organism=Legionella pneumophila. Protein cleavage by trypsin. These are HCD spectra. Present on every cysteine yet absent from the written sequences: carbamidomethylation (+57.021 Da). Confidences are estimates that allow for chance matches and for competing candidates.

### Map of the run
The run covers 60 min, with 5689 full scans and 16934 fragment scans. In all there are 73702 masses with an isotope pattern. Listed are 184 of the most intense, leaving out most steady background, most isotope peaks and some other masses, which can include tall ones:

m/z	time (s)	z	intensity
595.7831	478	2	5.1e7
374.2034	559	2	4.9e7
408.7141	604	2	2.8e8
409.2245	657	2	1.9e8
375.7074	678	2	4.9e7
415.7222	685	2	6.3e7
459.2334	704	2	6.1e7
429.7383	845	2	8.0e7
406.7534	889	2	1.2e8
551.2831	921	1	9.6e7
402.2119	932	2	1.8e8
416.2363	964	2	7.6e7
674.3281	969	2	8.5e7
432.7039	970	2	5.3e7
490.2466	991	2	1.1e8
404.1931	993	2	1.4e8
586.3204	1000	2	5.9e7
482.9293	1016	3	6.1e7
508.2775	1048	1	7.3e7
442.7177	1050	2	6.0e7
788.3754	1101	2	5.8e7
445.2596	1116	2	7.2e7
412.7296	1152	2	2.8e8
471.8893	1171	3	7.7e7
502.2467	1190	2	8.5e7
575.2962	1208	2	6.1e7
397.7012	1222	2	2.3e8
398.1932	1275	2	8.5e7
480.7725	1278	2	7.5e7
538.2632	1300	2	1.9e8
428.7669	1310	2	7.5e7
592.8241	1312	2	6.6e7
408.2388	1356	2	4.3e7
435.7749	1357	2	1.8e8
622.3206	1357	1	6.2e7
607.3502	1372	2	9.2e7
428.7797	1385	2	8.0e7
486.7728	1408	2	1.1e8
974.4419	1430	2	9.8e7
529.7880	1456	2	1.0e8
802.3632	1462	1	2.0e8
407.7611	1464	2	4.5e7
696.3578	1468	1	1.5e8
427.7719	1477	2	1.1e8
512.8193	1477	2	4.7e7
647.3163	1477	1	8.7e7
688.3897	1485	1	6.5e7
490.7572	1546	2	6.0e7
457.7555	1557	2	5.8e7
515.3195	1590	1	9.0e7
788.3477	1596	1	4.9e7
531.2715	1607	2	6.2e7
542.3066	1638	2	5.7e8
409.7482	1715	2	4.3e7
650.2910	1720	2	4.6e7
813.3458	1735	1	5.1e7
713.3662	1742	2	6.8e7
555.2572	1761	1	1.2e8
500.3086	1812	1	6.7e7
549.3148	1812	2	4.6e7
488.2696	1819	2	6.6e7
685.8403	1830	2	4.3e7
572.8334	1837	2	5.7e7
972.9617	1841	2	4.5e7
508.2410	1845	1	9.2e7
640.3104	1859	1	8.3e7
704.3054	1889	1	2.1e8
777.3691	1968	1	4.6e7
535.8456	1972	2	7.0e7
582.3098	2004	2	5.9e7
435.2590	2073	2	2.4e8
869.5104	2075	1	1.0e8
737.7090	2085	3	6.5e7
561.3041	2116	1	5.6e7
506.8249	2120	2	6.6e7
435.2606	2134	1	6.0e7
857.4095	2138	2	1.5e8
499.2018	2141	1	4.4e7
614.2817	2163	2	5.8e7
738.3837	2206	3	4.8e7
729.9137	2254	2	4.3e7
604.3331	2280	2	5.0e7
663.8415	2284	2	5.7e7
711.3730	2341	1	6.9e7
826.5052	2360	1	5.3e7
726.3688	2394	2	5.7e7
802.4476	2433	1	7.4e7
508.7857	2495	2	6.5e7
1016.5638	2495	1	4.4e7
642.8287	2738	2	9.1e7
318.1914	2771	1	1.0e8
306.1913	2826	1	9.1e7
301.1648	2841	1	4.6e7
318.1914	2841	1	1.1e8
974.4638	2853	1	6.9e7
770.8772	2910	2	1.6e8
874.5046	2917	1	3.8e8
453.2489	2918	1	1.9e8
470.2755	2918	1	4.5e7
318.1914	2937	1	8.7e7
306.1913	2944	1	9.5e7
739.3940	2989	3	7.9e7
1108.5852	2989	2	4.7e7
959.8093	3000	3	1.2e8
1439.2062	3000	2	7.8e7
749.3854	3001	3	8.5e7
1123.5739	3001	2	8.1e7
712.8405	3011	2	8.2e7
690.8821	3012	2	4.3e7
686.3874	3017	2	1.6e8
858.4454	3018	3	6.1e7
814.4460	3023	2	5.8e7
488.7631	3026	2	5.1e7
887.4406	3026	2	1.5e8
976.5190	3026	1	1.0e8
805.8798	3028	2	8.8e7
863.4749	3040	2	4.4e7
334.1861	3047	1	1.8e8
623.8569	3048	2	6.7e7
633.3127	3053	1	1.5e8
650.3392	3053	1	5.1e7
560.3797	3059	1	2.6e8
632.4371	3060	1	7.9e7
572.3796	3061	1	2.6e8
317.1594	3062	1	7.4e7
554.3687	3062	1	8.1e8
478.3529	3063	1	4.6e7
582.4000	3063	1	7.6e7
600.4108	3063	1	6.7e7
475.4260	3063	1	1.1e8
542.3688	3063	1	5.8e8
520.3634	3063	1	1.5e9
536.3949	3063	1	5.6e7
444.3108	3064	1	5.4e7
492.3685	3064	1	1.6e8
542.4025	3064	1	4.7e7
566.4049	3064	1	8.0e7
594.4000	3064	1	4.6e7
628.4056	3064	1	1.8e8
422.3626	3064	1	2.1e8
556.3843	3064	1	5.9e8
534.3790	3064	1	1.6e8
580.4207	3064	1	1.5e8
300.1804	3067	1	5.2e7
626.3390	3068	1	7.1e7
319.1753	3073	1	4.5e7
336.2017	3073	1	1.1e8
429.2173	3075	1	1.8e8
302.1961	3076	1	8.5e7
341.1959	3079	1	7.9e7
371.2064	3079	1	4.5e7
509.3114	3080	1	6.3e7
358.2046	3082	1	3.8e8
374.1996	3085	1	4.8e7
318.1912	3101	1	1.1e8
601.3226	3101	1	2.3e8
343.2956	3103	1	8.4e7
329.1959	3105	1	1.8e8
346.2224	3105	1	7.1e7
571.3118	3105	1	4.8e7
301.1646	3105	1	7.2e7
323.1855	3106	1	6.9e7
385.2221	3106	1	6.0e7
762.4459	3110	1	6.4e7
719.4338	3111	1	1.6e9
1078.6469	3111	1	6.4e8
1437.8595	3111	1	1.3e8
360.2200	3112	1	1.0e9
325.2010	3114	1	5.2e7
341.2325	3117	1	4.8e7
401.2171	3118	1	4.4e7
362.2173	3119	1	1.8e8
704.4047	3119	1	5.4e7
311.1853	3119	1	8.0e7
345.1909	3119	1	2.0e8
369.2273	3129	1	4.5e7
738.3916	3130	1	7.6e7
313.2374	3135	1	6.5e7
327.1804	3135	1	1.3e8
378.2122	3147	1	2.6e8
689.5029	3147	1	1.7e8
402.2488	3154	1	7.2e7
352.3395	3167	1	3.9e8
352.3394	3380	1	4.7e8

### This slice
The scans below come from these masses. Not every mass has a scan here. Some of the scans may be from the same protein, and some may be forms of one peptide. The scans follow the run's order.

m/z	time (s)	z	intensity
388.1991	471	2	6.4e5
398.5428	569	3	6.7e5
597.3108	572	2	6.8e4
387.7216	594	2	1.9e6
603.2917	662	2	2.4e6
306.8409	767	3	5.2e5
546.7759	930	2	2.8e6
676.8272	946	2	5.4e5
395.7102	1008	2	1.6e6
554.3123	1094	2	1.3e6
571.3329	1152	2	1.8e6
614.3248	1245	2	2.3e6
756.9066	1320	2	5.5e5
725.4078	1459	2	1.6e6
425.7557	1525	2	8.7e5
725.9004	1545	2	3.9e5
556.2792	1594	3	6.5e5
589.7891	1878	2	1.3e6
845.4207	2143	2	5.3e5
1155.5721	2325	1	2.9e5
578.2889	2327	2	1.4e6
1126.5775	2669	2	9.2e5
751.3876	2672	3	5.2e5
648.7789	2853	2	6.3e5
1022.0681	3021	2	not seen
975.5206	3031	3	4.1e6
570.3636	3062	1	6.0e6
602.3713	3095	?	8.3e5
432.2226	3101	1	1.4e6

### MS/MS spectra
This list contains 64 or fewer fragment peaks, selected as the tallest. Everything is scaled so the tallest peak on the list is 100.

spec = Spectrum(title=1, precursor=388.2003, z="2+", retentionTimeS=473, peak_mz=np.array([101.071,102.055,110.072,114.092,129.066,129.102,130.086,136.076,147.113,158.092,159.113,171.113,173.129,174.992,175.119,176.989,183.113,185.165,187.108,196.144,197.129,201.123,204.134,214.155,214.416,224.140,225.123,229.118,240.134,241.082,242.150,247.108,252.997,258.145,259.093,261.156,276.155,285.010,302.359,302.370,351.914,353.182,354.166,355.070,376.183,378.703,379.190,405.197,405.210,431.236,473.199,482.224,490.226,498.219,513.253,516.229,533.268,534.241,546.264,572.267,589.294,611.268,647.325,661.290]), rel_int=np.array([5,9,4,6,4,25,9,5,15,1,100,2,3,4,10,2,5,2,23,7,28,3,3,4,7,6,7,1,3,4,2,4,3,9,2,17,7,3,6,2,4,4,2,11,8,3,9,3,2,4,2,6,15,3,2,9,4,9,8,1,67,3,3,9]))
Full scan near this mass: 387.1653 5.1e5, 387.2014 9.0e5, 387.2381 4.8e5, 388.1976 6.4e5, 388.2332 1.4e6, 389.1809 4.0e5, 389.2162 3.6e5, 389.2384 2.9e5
Explained peaks:
129.102: y1-H2O
130.086: y1-NH3
147.113: y1
159.113: a2
187.108: b2
204.134: y2
261.156: y3
376.183: y4
473.199: y5-NH3
490.226: y5
498.219: b5-NH3
572.267: b6
589.294: y6
Peptide: SVVNDGGK
Confidence: 99%
Could also be: n/a
From: IcmF protein (icmF, O54529)

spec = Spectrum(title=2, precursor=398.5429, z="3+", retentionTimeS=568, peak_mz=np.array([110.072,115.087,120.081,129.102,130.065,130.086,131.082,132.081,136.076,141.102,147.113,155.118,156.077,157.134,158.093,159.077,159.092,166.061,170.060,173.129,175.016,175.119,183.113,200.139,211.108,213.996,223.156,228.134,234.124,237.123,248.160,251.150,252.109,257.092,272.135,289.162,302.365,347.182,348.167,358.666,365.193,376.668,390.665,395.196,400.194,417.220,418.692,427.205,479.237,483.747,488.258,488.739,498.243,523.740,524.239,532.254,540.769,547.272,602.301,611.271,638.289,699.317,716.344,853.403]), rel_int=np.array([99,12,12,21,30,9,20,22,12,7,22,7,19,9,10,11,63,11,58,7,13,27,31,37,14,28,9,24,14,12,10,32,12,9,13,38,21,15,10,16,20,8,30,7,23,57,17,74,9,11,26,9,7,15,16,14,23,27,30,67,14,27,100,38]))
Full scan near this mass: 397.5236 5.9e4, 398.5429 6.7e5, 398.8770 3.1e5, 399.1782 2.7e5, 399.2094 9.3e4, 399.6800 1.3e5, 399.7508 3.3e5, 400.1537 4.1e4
Explained peaks:
110.072: Imm-H
158.093: y1-NH3
175.119: y1
200.139: a2
211.108: b2-NH3
223.156: int LH-CO
228.134: b2
251.150: int LH
252.109: int HN
272.135: y2-NH3
289.162: y2
365.193: int NLH
400.194: y3-NH3
417.220: y3
418.692: y7-NH3++
427.205: y7++
479.237: int NLHN
483.747: y8++
488.258: y4
532.254: y9-NH3++
540.769: y9++
602.301: y5
699.317: y6-NH3
716.344: y6
853.403: y7
Peptide: LNLHNNAQNR
Confidence: 99%
Could also be: n/a
From: IcmF protein (icmF, O54529)

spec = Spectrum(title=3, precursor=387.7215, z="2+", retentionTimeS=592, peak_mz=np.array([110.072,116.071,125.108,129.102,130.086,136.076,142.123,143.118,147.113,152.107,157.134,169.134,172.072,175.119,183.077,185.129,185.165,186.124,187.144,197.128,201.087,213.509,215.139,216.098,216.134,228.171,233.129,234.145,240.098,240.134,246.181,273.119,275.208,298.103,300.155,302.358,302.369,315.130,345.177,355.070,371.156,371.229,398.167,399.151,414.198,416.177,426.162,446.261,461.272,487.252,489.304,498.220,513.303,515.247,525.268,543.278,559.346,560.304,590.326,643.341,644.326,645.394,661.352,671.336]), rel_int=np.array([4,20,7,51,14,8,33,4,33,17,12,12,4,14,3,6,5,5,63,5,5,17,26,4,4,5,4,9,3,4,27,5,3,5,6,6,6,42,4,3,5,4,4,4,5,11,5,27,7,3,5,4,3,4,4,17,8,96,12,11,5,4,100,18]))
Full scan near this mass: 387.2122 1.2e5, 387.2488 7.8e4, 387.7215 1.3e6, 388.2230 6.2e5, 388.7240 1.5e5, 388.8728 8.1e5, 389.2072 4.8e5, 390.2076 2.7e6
Explained peaks:
129.102: y1-H2O
130.086: y1-NH3
147.113: y1
215.139: a2
216.098: int GAS
273.119: int GASG
300.155: b3
487.252: a6
515.247: b6
643.341: y7-H2O
644.326: y7-NH3
661.352: y7
Peptide: LEGASGLK
Confidence: 55%
Could also be: TLNELGK (5%)
From: Coiled-coil protein (I8Y58_002013, A0AAN5KRX9), if the peptide is right

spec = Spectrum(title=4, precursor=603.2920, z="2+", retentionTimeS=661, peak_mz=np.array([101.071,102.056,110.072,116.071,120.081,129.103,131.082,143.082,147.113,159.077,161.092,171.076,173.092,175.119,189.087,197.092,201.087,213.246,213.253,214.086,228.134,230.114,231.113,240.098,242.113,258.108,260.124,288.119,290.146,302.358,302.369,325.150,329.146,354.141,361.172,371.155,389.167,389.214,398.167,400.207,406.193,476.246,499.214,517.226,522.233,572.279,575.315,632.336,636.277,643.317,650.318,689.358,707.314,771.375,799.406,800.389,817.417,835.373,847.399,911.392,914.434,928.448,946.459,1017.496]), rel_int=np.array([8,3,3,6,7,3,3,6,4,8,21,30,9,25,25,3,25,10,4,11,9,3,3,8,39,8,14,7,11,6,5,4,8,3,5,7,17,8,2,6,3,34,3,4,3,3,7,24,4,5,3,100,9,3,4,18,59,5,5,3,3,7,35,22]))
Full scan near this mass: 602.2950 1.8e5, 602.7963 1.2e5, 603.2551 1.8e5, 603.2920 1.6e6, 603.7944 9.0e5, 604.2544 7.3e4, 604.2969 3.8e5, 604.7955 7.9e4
Explained peaks:
101.071: Imm-Q
102.056: Imm-E
131.082: int SA-CO
159.077: int SA
161.092: a2
171.076: b2-H2O
173.092: int AE-CO
175.119: y1
189.087: b2
201.087: int AE
230.114: int EQ-CO
240.098: int EQ-H2O
242.113: b3-H2O
258.108: int EQ
260.124: b3
288.119: int SAE
290.146: y2
329.146: int AEQ
361.172: a4
371.155: b4-H2O
389.167: b4
389.214: y3
400.207: y8-H2O++
476.246: y4
499.214: b5-H2O
517.226: b5
575.315: y5
632.336: y6
689.358: y7
799.406: y8-H2O
800.389: y8-NH3
817.417: y8
928.448: y9-H2O
946.459: y9
1017.496: y10
Peptide: TSAEQGGVSVDR
Confidence: 99%
Could also be: n/a
From: IcmF protein (icmF, O54529)

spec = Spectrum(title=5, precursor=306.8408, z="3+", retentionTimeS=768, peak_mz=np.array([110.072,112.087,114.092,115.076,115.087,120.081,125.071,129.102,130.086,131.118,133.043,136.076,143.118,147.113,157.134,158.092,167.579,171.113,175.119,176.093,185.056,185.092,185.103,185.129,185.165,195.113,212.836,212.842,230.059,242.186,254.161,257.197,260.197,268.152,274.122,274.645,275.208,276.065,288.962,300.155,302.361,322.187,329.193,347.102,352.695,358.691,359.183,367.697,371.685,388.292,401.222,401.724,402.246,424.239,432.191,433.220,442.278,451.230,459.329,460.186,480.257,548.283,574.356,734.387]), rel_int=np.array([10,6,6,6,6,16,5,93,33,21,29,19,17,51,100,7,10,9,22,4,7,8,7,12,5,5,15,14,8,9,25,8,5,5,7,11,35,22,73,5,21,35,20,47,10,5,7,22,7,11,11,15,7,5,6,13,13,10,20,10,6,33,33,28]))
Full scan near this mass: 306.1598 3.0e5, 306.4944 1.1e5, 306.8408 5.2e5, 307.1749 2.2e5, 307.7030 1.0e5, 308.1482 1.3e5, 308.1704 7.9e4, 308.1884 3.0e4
Explained peaks:
129.102: y1-H2O
130.086: y1-NH3
133.043: Imm-C(cam)
147.113: y1
157.134: a2
185.129: b2
257.197: y2-H2O
275.208: y2
300.155: int DAI
347.102: int CDA
358.691: y6-H2O++
359.183: y6-NH3++
367.697: y6++
388.292: y3
424.239: y7++
432.191: a4
459.329: y4
460.186: b4
574.356: y5
734.387: y6
Peptide: ALCDAIKK
Confidence: 99%
Could also be: n/a
From: IcmF protein (icmF, O54529)

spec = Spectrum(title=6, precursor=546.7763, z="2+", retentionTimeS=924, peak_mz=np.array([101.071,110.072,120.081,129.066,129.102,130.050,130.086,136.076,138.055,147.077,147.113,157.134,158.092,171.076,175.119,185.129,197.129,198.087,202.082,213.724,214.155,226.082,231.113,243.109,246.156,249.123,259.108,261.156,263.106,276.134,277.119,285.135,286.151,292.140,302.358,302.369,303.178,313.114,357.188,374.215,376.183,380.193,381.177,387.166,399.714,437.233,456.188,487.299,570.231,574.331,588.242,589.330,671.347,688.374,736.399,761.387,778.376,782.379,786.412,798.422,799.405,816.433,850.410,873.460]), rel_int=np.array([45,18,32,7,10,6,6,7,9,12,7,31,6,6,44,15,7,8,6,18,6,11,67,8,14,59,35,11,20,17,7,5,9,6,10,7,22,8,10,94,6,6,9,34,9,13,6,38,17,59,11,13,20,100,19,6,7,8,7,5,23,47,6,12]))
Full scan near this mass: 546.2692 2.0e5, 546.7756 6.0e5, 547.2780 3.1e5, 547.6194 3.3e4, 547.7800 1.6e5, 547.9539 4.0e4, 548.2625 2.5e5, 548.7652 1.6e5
Explained peaks:
101.071: Imm-Q
120.081: Imm-F
157.134: int IA-CO
158.092: y1-NH3
175.119: y1
185.129: int IA
202.082: int NS
243.109: int QN
249.123: a2
259.108: b2-H2O
276.134: int FQ
277.119: b2
286.151: y2-NH3
303.178: y2
357.188: y3-NH3
374.215: y3
387.166: b3-H2O
399.714: y7-H2O++
487.299: y4
574.331: y5
588.242: b5-H2O
671.347: y6-NH3
688.374: y6
798.422: y7-H2O
799.405: y7-NH3
816.433: y7
Peptide: EFQNSIAQR
Confidence: 99%
Could also be: n/a
From: IcmF protein (icmF, O54529)

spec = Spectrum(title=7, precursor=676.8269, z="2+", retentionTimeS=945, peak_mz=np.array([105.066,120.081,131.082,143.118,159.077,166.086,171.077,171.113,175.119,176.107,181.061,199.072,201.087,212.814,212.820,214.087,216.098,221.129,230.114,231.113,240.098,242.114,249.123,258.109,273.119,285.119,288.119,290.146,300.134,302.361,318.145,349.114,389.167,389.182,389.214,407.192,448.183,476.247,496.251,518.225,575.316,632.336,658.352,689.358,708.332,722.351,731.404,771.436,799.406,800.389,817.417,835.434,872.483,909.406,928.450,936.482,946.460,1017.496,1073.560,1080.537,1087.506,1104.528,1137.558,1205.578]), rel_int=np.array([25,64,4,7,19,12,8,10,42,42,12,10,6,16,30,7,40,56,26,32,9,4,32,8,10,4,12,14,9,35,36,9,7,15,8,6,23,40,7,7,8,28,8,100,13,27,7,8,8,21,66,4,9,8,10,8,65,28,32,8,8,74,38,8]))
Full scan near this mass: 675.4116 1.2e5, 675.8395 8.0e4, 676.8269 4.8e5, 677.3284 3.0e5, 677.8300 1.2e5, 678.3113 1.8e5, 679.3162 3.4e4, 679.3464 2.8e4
Against scan 4, the neutral mass is about 147.07 Da heavier. Recurring here: scan 4's y3, y4, y5, y6, y7, y8, y9 and y10. Moved by the same mass: that scan's b3 to 407.192 (b4 here).
Explained peaks:
120.081: Imm-F
131.082: int SA-CO
159.077: int SA
175.119: y1
201.087: int AE
221.129: a2
230.114: int EQ-CO
231.113: b2-H2O
240.098: int EQ-H2O
249.123: b2
258.109: int EQ
273.119: y2-NH3
288.119: int SAE
290.146: y2
318.145: b3-H2O
389.167: int TSAE
389.182: b4-H2O
389.214: y3
407.192: b4
476.247: y4
518.225: b5-H2O
575.316: y5
632.336: y6
689.358: y7
799.406: y8-H2O
800.389: y8-NH3
817.417: y8
928.450: y9-H2O
946.460: y9
1017.496: y10
1087.506: y11-NH3
1104.528: y11
1205.578: y12
Peptide: FTSAEQGGVSVDR
Confidence: 99%
Could also be: n/a
From: IcmF protein (icmF, O54529)

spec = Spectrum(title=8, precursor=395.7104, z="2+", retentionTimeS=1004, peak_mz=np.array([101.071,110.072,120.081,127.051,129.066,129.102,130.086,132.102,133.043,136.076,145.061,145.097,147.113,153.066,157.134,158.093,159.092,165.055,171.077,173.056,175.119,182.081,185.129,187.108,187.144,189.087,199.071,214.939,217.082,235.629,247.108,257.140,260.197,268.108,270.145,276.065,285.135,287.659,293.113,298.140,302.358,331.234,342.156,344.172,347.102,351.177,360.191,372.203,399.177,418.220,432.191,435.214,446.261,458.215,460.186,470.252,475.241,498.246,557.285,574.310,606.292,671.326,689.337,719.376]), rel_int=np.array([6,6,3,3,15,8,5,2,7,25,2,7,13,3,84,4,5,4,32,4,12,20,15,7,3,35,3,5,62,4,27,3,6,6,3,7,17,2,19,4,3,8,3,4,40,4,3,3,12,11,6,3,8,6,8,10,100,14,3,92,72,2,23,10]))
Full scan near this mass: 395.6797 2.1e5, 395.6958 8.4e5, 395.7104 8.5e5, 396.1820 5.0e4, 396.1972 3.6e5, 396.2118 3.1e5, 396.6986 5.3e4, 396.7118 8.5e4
Relative to scan 5, the neutral mass is about 128.09 Da lighter. Shared peaks include scan 5's b2, b4 and y1. Moved by the same mass, divided by the ion's charge: that scan's y3 to 260.197 (y2 here), y4 to 331.234 (y3 here), y5 to 446.261 (y4 here), y6 to 606.292 (y5 here), y7++ to 360.191 (y6++ here).
Explained peaks:
129.102: y1-H2O
130.086: y1-NH3
133.043: Imm-C(cam)
147.113: y1
157.134: a2
185.129: b2
260.197: y2
331.234: y3
347.102: int CDA
360.191: y6++
432.191: a4
446.261: y4
460.186: b4
606.292: y5
719.376: y6
Peptide: ALCDAIK
Confidence: 99%
Could also be: n/a
From: IcmF protein (icmF, O54529)

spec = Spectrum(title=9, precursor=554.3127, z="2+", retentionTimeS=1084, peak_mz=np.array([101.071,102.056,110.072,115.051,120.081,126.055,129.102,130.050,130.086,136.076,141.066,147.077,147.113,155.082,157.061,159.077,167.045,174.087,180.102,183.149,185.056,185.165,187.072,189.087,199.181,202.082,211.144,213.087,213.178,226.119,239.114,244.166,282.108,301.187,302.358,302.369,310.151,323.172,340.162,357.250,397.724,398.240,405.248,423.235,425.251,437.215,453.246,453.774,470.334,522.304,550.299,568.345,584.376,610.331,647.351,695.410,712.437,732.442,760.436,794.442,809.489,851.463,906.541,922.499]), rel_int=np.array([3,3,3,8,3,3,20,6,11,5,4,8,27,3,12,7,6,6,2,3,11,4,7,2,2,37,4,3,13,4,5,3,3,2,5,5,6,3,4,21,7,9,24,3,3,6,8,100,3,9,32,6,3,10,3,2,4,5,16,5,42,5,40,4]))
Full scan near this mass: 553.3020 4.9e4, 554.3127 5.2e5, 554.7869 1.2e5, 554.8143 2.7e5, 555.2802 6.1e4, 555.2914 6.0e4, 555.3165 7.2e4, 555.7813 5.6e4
Explained peaks:
101.071: Imm-Q
129.102: y1-H2O
130.086: y1-NH3
147.113: y1
174.087: a2
183.149: int IP-CO
185.056: b2-NH3
202.082: b2
211.144: int IP
226.119: int PQ
282.108: b3-NH3
323.172: int PPQ
340.162: int PQN
357.250: y3
405.248: y7++
437.215: int NPPQ
453.246: int PQNI
453.774: y8++
470.334: y4
550.299: int PPQNI
584.376: y5
647.351: int PPQNIP
695.410: y6-NH3
712.437: y6
809.489: y7
906.541: y8
Peptide: SNPPQNIPIK
Confidence: 99%
Could also be: n/a
From: IcmF protein (icmF, O54529)

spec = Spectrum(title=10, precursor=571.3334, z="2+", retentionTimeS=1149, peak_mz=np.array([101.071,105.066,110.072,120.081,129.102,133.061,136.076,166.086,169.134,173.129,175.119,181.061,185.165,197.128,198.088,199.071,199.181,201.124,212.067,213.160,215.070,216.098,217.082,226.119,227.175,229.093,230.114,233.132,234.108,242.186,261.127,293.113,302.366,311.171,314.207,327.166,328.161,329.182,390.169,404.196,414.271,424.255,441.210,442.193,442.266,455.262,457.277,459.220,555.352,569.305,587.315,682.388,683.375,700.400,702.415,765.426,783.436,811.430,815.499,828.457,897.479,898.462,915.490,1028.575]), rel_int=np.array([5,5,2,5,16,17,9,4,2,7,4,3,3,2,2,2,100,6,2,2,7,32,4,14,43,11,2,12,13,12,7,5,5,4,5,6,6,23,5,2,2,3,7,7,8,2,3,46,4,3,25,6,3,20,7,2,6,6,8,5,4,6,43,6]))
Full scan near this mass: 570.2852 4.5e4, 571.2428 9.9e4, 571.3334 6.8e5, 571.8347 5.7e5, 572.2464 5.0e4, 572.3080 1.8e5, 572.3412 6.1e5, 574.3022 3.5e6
Explained peaks:
101.071: Imm-Q
133.061: y1
173.129: int LS-CO
199.181: a2
201.124: int LS
216.098: y2-H2O
217.082: y2-NH3
226.119: int PQ
227.175: b2
230.114: int QT
234.108: y2
242.186: int LK
311.171: int LSQ-H2O
314.207: b3
327.166: int PQT
329.182: int LSQ
414.271: a4
424.255: b4-H2O
441.210: y4-H2O
442.193: y4-NH3
442.266: b4
455.262: int KPQT
457.277: int SQLK
459.220: y4
555.352: b5
569.305: y5-H2O
587.315: y5
682.388: y6-H2O
683.375: y6-NH3
700.400: y6
811.430: y7-NH3
828.457: y7
897.479: y8-H2O
898.462: y8-NH3
915.490: y8
1028.575: y9
Peptide: ILSQLKPQTN
Confidence: 99%
Could also be: n/a
From: IcmF protein (icmF, O54529)

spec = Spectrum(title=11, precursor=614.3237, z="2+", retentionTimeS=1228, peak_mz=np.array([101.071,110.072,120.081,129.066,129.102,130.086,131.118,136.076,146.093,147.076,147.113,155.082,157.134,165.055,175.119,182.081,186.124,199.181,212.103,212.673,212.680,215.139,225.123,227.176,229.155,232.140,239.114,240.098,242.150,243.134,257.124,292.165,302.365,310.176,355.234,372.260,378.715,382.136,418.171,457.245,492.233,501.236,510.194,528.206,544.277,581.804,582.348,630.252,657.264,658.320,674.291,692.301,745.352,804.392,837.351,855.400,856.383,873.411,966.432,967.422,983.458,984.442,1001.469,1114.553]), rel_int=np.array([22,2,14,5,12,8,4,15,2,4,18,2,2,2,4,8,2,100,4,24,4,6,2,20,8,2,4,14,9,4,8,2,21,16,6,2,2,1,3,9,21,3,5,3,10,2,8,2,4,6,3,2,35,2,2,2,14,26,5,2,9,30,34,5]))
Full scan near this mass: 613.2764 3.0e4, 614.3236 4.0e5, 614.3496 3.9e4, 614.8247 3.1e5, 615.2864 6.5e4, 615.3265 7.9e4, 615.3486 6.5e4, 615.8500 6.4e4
Explained peaks:
101.071: Imm-Q
120.081: Imm-F
129.102: y1-H2O
130.086: y1-NH3
136.076: Imm-Y
147.113: y1
199.181: a2
227.176: b2
242.150: int IQ
257.124: int QQ
292.165: y2-H2O
310.176: y2
355.234: b3
457.245: y3
492.233: y8-H2O++
501.236: y8++
544.277: y4
658.320: y5
745.352: y6
855.400: y7-H2O
856.383: y7-NH3
873.411: y7
983.458: y8-H2O
984.442: y8-NH3
1001.469: y8
1114.553: y9
Peptide: LIQQSNSFYK
Confidence: 99%
Could also be: n/a
From: IcmF protein (icmF, O54529)

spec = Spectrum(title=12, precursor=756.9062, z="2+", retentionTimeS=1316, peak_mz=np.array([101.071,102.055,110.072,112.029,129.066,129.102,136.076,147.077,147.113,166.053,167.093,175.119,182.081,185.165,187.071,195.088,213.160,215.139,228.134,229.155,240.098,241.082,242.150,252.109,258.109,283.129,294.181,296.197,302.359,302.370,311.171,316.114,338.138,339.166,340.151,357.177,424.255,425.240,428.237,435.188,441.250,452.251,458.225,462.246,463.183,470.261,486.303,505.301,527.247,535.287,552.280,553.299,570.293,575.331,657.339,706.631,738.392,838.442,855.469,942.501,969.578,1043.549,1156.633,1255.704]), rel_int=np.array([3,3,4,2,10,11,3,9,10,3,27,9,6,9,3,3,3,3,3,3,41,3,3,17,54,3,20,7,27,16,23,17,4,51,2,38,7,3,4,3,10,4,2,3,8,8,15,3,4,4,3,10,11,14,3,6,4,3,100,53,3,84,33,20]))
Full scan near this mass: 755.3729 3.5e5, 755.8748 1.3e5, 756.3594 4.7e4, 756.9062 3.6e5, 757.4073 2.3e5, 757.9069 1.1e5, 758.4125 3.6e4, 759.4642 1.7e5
Explained peaks:
101.071: Imm-Q
102.055: a1
175.119: y1
185.165: int VI-CO
213.160: int VI
215.139: int IT
228.134: int QV
240.098: b2-H2O
241.082: b2-NH3
258.109: b2
339.166: b3-H2O
340.151: b3-NH3
357.177: b3
428.237: y8++
452.251: b4-H2O
470.261: b4
486.303: y4
553.299: b5-H2O
838.442: y8-NH3
855.469: y8
942.501: y9
1043.549: y10
1156.633: y11
1255.704: y12
Peptide: EQVITSPGNTPITR
Confidence: 99%
Could also be: n/a
From: IcmF protein (icmF, O54529)

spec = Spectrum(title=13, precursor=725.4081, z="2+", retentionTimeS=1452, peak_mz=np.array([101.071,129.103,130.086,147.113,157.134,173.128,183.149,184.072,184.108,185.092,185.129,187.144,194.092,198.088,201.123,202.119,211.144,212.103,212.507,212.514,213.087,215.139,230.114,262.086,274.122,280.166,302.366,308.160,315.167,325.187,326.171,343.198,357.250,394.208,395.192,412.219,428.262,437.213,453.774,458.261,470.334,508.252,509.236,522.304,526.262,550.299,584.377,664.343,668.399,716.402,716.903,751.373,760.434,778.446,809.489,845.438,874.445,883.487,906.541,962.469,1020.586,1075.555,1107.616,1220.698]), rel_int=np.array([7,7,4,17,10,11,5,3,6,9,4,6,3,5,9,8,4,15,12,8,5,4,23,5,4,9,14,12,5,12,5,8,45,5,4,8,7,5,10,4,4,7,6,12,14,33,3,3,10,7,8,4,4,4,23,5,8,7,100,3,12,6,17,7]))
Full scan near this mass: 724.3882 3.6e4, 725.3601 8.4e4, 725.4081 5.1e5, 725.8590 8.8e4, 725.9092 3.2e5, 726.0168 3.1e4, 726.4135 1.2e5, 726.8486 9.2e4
Relative to scan 9, the neutral mass is about 342.19 Da heavier. Shared peaks include scan 9's y1, y3, y4, y5, y7, y8 and y8++.
Explained peaks:
101.071: a1
129.103: y1-H2O
130.086: y1-NH3
147.113: y1
173.128: int LS-CO
183.149: int IP-CO
187.144: int TL-CO
201.123: int LS
202.119: a2
211.144: int IP
212.103: b2-H2O
213.087: b2-NH3
215.139: int TL
230.114: b2
315.167: int LSN
325.187: b3-H2O
326.171: b3-NH3
343.198: b3
357.250: y3
412.219: b4-H2O
437.213: int NPPQ
453.774: y8++
470.334: y4
526.262: b5-H2O
550.299: int PPQNI
584.377: y5
716.402: precursor-H2O++
716.903: precursor-H2O++ iso1
809.489: y7
906.541: y8
962.469: b9-H2O
1020.586: y9
1075.555: b10-H2O
1107.616: y10
1220.698: y11
Peptide: QTLSNPPQNIPIK
Confidence: 99%
Could also be: n/a
From: IcmF protein (icmF, O54529)

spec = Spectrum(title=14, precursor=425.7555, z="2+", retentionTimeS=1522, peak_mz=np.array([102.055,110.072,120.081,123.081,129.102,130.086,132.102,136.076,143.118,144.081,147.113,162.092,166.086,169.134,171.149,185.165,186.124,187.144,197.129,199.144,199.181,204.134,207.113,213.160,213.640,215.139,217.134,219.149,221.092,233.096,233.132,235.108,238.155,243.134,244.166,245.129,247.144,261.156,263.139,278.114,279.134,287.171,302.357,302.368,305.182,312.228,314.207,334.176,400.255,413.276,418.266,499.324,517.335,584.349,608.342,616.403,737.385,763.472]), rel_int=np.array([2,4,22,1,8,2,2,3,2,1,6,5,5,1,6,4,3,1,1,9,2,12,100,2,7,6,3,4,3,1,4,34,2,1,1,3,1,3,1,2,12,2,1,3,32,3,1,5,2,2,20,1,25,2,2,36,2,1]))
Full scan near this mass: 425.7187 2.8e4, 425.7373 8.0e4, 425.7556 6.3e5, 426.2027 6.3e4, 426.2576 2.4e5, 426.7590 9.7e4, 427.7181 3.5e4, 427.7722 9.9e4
Explained peaks:
120.081: Imm-F
129.102: y1-H2O
130.086: y1-NH3
147.113: y1
171.149: int VV-CO
185.165: int VI-CO
186.124: y2-H2O
187.144: int IT-CO
197.129: int IT-H2O
199.144: int VV
204.134: y2
207.113: a2
213.160: int VI
215.139: int IT
219.149: int FV-CO
235.108: b2
247.144: int FV
287.171: y3-H2O
305.182: y3
312.228: int VVI
314.207: int VIT
334.176: b3
400.255: y4-H2O
413.276: int VVIT
418.266: y4
499.324: y5-H2O
517.335: y5
616.403: y6
763.472: y7
Peptide: SFVVITGK
Confidence: 99%
Could also be: n/a
From: IcmF protein (icmF, O54529)

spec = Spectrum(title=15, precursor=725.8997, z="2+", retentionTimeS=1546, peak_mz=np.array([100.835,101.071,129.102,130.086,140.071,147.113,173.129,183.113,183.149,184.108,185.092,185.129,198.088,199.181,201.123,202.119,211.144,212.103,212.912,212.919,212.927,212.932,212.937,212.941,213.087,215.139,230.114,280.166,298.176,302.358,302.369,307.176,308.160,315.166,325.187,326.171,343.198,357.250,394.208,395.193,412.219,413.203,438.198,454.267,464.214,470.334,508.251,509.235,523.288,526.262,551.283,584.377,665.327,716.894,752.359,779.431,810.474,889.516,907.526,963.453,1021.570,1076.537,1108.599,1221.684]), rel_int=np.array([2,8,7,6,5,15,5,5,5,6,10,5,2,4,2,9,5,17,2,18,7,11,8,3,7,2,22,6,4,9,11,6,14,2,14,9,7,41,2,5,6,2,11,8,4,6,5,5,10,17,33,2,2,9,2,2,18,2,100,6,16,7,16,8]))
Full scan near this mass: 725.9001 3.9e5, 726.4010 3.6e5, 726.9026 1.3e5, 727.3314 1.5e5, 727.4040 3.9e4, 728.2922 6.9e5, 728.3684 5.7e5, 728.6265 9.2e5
Compared with scan 13, the neutral mass is about 0.98 Da heavier. Shared peaks include scan 13's b2, b3, y1, y3, y4 and y5. Shifted by that mass, divided by the ion's charge: scan 13's y7 to 810.474, y8 to 907.526, y8++ to 454.267, y9 to 1021.570, y10 to 1108.599.
Explained peaks:
101.071: a1
129.102: y1-H2O
130.086: y1-NH3
147.113: y1
173.129: int LS-CO
183.113: int LS-H2O
183.149: int IP-CO
201.123: int LS
202.119: a2
211.144: int IP
212.103: b2-H2O
213.087: b2-NH3
215.139: int TL
230.114: b2
315.166: int LSN
325.187: b3-H2O
326.171: b3-NH3
343.198: b3
357.250: y3
412.219: b4-H2O
413.203: b4-NH3
438.198: int NPPQ(deam)
454.267: y8++
470.334: y4
526.262: b5-H2O
551.283: int PPQ(deam)NI
584.377: y5
716.894: precursor-H2O++
810.474: y7
907.526: y8
963.453: b9-H2O
1021.570: y9
1076.537: b10-H2O
1108.599: y10
1221.684: y11
Peptide: QTLSNPPQ(deam)NIPIK
Confidence: 90%
Could also be: QTLSNPPQN(deam)IPIK (5%)
From: IcmF protein (icmF, O54529)

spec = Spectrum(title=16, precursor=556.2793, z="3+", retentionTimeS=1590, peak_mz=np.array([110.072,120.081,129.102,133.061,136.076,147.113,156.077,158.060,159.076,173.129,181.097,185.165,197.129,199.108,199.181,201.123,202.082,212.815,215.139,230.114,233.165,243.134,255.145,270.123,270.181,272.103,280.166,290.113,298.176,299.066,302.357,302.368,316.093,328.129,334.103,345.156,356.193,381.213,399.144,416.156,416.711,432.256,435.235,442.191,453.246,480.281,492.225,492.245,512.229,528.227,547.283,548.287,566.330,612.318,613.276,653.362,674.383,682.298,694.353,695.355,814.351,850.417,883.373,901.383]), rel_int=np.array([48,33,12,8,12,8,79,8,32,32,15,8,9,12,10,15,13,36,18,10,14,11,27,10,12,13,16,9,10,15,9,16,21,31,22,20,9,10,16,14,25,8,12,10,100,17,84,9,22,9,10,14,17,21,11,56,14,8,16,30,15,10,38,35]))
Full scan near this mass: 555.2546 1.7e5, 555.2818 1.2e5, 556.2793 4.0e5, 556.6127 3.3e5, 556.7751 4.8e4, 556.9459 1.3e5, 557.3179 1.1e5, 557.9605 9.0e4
Explained peaks:
110.072: Imm-H
156.077: y1
255.145: y2
280.166: int SLP-H2O
298.176: int SLP
356.193: y3
399.144: b3
435.235: y4-H2O
442.191: b8-H2O++
453.246: y4
512.229: b4
566.330: y5
613.276: b5
653.362: y6
682.298: b6-H2O
814.351: b7
883.373: b8-H2O
901.383: b8
Peptide: M(ox)NHITSNSISLPTVH
Confidence: 98%
Could also be: n/a
From: IcmF protein (icmF, O54529)

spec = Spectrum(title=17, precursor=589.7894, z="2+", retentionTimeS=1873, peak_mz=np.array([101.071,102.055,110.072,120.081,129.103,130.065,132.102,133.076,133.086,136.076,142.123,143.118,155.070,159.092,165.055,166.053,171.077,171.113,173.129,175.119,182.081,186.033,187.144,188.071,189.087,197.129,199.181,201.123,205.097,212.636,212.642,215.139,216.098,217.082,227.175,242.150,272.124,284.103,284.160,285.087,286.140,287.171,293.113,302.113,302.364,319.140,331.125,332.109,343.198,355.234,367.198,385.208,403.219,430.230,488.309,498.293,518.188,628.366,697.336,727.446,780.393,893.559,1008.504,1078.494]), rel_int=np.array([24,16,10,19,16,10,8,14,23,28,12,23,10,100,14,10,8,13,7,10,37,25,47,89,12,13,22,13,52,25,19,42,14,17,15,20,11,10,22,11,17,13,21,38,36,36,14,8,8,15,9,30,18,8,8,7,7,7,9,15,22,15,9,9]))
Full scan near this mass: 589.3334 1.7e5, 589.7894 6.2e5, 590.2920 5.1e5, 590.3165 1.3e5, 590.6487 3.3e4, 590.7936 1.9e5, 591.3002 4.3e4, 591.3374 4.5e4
Explained peaks:
101.071: Imm-Q
102.055: Imm-E
159.092: Imm-W
187.144: a2
197.129: b2-H2O
205.097: y1
215.139: b2
284.160: b3-H2O
302.113: y2-NH3
319.140: y2
331.125: int SEN
343.198: int TLQ
385.208: b4-H2O
403.219: b4
430.230: int STLQ
498.293: b5-H2O
518.188: y4-NH3
Peptide: ITSTLQSENW
Confidence: 85%
Could also be: n/a
From: IcmF protein (icmF, O54529)

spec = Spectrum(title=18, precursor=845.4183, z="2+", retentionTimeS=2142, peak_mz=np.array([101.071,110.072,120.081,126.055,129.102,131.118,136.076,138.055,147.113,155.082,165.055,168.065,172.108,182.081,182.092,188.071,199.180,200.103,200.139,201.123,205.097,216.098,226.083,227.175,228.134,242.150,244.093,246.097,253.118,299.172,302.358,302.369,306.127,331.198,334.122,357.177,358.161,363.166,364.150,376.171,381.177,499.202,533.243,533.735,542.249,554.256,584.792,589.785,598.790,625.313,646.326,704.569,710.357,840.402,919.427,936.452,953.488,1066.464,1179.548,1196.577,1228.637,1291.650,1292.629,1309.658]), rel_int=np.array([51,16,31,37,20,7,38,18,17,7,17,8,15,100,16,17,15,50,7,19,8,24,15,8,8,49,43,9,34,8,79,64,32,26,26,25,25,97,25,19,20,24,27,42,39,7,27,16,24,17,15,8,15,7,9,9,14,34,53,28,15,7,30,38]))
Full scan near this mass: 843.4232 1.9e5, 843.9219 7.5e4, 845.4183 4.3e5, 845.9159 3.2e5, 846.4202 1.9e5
Explained peaks:
101.071: a1
110.072: Imm-H
136.076: Imm-Y
172.108: int QA-CO
182.081: y1
199.180: int LI-CO
200.103: int QA
201.123: int LS
216.098: a2
226.083: b2-H2O
227.175: int LI
242.150: int QL
244.093: b2
253.118: y2
357.177: b3
363.166: y3-H2O
364.150: y3-NH3
381.177: y3
533.243: b9-H2O++
533.735: b9-NH3++
542.249: b9++
554.256: b5-H2O
589.785: b10-H2O++
598.790: b10++
646.326: b11-H2O++
710.357: b12-H2O++
919.427: b8-NH3
936.452: b8
1066.464: b9-NH3
1179.548: b10-NH3
1196.577: b10
1291.650: b11-H2O
1292.629: b11-NH3
1309.658: b11
Peptide: QDLSQLHNM(ox)LIQAY
Confidence: 99%
Could also be: n/a
From: IcmF protein (icmF, O54529)

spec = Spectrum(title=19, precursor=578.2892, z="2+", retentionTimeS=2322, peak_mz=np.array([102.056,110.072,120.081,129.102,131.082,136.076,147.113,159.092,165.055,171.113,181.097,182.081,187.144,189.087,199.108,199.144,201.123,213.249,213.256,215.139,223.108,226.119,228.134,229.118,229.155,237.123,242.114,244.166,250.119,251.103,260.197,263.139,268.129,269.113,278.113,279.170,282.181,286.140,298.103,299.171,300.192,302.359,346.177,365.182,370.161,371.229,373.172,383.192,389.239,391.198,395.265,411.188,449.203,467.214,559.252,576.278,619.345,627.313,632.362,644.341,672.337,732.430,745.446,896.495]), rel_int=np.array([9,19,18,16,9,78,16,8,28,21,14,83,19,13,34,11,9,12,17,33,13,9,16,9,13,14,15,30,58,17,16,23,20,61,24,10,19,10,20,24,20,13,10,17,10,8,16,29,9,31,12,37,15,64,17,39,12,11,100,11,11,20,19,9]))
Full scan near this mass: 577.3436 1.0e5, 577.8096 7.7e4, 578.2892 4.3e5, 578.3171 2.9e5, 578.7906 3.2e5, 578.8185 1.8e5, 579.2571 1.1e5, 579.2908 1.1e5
Explained peaks:
136.076: Imm-Y
182.081: y1
250.119: a2
251.103: y2-H2O
268.129: int PTS-H2O
269.113: y2
278.113: b2
282.181: int ALP
286.140: int PTS
299.171: int LNA
370.161: y3
391.198: b3
449.203: y4-H2O
467.214: y4
559.252: b5-NH3
576.278: b5
672.337: b6-NH3
Peptide: NYLNALPTSY
Confidence: 99%
Could also be: n/a
From: IcmF protein (icmF, O54529)

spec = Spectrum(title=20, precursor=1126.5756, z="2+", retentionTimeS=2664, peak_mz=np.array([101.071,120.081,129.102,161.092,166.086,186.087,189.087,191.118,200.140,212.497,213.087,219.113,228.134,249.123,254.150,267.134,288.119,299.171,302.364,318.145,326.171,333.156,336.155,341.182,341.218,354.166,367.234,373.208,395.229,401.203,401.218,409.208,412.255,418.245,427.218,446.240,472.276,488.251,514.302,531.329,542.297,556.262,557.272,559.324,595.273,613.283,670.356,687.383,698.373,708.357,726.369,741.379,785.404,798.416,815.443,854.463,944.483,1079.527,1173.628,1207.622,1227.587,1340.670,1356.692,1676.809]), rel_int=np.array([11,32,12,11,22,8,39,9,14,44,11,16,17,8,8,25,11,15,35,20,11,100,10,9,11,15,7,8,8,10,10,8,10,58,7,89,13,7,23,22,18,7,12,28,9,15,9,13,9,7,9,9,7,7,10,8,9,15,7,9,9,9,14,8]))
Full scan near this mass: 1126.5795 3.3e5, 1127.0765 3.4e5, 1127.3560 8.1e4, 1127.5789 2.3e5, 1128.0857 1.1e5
Explained peaks:
101.071: Imm-Q
120.081: Imm-F
161.092: int ST-CO
166.086: y1
186.087: int AN
189.087: int ST
191.118: a2
200.140: int NL-CO
213.087: int PD
219.113: b2
228.134: int NL
249.123: y2-H2O
267.134: y2
288.119: int TEG
299.171: int ANL
326.171: int PDL
333.156: b3
336.155: y3-H2O
341.182: int KPD
341.218: int NLI
354.166: y3
401.203: int LTEG
412.255: int ANLI
418.245: a4
427.218: int PDLT
446.240: b4
531.329: a5
542.297: b5-NH3
556.262: int PDLTE
559.324: b5
613.283: int PDLTEG
670.356: b6-NH3
687.383: b6
741.379: b13-NH3++
798.416: b7-NH3
815.443: b7
944.483: b8
1079.527: y10
1173.628: b10
1207.622: y11
1676.809: y15-NH3
Peptide: FANLIQQETKPDLTEGISTF
Confidence: 99%
Could also be: n/a
From: IcmF protein (icmF, O54529)

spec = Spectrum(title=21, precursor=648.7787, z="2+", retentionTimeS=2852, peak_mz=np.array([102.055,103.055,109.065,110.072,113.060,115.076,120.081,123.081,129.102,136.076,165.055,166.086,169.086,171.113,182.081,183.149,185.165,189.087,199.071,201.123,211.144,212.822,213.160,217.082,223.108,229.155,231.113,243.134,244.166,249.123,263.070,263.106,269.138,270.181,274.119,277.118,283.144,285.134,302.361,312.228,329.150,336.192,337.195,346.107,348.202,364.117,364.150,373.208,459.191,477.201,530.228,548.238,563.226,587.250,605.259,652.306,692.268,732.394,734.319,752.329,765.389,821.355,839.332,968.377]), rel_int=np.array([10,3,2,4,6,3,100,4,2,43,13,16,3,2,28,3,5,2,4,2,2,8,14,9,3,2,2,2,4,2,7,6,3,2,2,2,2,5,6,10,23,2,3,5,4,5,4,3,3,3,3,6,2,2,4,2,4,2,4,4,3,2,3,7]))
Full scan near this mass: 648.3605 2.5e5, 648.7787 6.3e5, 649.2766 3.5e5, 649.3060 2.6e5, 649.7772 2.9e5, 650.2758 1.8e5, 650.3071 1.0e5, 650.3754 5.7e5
Explained peaks:
102.055: Imm-E
120.081: Imm-F
136.076: Imm-Y
182.081: y1
189.087: int DT-CO
199.071: b2-CH4SO
217.082: int DT
249.123: int EF-CO
263.070: b2
277.118: int EF
329.150: y2
346.107: b3-H2O
364.117: b3
364.150: int FSE
459.191: b4-H2O
477.201: b4
530.228: b5-H2O
548.238: b5
587.250: b6-H2O
605.259: b6
734.319: b7-H2O
752.329: b7
821.355: b8-H2O
Peptide: M(ox)DTLAGFSEFY
Confidence: 99%
Could also be: n/a
From: IcmF protein (icmF, O54529)

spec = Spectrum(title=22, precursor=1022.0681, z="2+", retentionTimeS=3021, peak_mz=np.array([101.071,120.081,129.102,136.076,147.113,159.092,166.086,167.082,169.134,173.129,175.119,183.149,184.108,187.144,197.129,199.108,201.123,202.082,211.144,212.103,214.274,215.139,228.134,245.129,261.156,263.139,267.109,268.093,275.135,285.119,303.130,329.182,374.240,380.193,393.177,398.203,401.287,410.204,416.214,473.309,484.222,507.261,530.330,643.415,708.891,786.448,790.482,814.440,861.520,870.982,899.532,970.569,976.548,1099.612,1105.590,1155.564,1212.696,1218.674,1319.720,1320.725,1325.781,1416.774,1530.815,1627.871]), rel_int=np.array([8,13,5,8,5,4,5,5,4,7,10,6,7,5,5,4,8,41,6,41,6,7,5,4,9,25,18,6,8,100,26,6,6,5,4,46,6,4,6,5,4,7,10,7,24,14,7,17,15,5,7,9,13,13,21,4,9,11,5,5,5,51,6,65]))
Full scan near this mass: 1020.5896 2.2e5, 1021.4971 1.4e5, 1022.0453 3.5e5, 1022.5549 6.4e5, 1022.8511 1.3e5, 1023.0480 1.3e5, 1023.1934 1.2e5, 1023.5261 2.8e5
Explained peaks:
101.071: Imm-Q
120.081: Imm-F
129.102: y1-H2O
147.113: y1
173.129: a2
201.123: b2
261.156: y2
329.182: b3
374.240: y3
473.309: y4
786.448: y7
899.532: y8
970.569: y9
1099.612: y10
1212.696: y11
1325.781: y12
Peptide: SLQFNQLIEALGQQVINK
Confidence: 90%
Could also be: n/a
From: IcmF protein (icmF, O54529)

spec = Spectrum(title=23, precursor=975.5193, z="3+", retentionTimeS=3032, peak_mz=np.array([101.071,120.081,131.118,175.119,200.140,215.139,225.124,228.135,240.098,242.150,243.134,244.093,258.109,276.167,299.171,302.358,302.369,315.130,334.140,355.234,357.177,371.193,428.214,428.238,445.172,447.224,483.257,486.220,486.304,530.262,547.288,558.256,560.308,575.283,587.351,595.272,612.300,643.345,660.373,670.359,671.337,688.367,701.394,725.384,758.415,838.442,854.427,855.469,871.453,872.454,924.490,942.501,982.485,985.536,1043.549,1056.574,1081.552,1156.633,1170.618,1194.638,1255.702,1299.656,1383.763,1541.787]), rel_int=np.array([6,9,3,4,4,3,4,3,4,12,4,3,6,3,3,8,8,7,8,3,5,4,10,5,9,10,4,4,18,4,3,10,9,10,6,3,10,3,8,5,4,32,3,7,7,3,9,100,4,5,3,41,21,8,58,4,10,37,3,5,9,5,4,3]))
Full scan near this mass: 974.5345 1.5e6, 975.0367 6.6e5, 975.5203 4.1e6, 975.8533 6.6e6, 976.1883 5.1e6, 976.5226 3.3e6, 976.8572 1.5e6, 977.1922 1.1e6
Compared with scan 12, the neutral mass is about 1411.74 Da heavier. The peaks in common include scan 12's y1, y4, y8, y8++, y9, y10, y11 and y12.
Explained peaks:
101.071: Imm-Q
120.081: Imm-F
175.119: y1
200.140: int QV-CO
215.139: int IT
225.124: b2-NH3
228.135: int QV
240.098: int EQ-H2O
242.150: b2
243.134: int EL
244.093: int NE
258.109: int EQ
276.167: y2
299.171: b3
315.130: int QGE
334.140: int GEF
357.177: int NEL
371.193: int LEQ
428.214: b4
428.238: y8++
447.224: int GEFL
483.257: int PSLAN
486.220: int NELE
486.304: y4
547.288: a5
558.256: b5-NH3
575.283: b5
587.351: y5
612.300: int PSLANE
660.373: a6
670.359: b6-H2O
671.337: b6-NH3
688.367: b6
701.394: y6
758.415: y7
838.442: y8-NH3
855.469: y8
872.454: b8
924.490: y9-H2O
942.501: y9
985.536: b9
1043.549: y10
1056.574: b10
1156.633: y11
1170.618: b11
1255.702: y12
1299.656: b12
1383.763: y13
1541.787: b14
Peptide: LQGEFLPSLANELEQVITSPGNTPITR
Confidence: 99%
Could also be: n/a
From: IcmF protein (icmF, O54529)

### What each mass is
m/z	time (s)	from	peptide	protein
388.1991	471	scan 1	SVVNDGGK	icmF
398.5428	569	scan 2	LNLHNNAQNR	icmF
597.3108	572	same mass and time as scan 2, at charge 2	LNLHNNAQNR	icmF
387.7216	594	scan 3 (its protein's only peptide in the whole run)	LEGASGLK (uncertain)	Coiled-coil protein (A0AAN5KRX9), if the peptide is right (rests on one peptide)
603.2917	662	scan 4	TSAEQGGVSVDR	icmF
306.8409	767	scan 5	ALCDAIKK	icmF
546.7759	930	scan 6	EFQNSIAQR	icmF
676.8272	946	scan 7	FTSAEQGGVSVDR	icmF
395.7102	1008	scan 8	ALCDAIK	icmF
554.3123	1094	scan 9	SNPPQNIPIK	icmF
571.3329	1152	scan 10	ILSQLKPQTN	icmF
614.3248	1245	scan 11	LIQQSNSFYK	icmF
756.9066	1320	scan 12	EQVITSPGNTPITR	icmF
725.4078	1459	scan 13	QTLSNPPQNIPIK	icmF
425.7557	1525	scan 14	SFVVITGK	icmF
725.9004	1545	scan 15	QTLSNPPQ(deam)NIPIK (site uncertain)	icmF
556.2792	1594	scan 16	M(ox)NHITSNSISLPTVH	icmF
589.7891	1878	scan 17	ITSTLQSENW	icmF
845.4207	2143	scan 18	QDLSQLHNM(ox)LIQAY	icmF
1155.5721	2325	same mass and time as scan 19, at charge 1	NYLNALPTSY	icmF
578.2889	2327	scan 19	NYLNALPTSY	icmF
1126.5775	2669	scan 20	FANLIQQETKPDLTEGISTF	icmF
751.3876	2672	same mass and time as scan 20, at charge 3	FANLIQQETKPDLTEGISTF	icmF
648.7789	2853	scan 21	M(ox)DTLAGFSEFY	icmF
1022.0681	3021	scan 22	SLQFNQLIEALGQQVINK	icmF
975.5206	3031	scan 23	LQGEFLPSLANELEQVITSPGNTPITR	icmF
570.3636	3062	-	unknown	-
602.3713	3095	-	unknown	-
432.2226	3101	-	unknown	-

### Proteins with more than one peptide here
- Scans 1, 2, 4, 5, 6, 7, 8, 9, 10, 11, 12, 13, 14, 15, 16, 17, 18, 19, 20, 21, 22 and 23: 21 peptides of IcmF protein (icmF, O54529). These scans cover residues 7-24, 27-34, 151-161, 191-208, 254-266, 379-393, 397-433, 479-491, 500-509, 557-566, 571-584, 616-645, 682-689 and 756-764 of its 973 residues.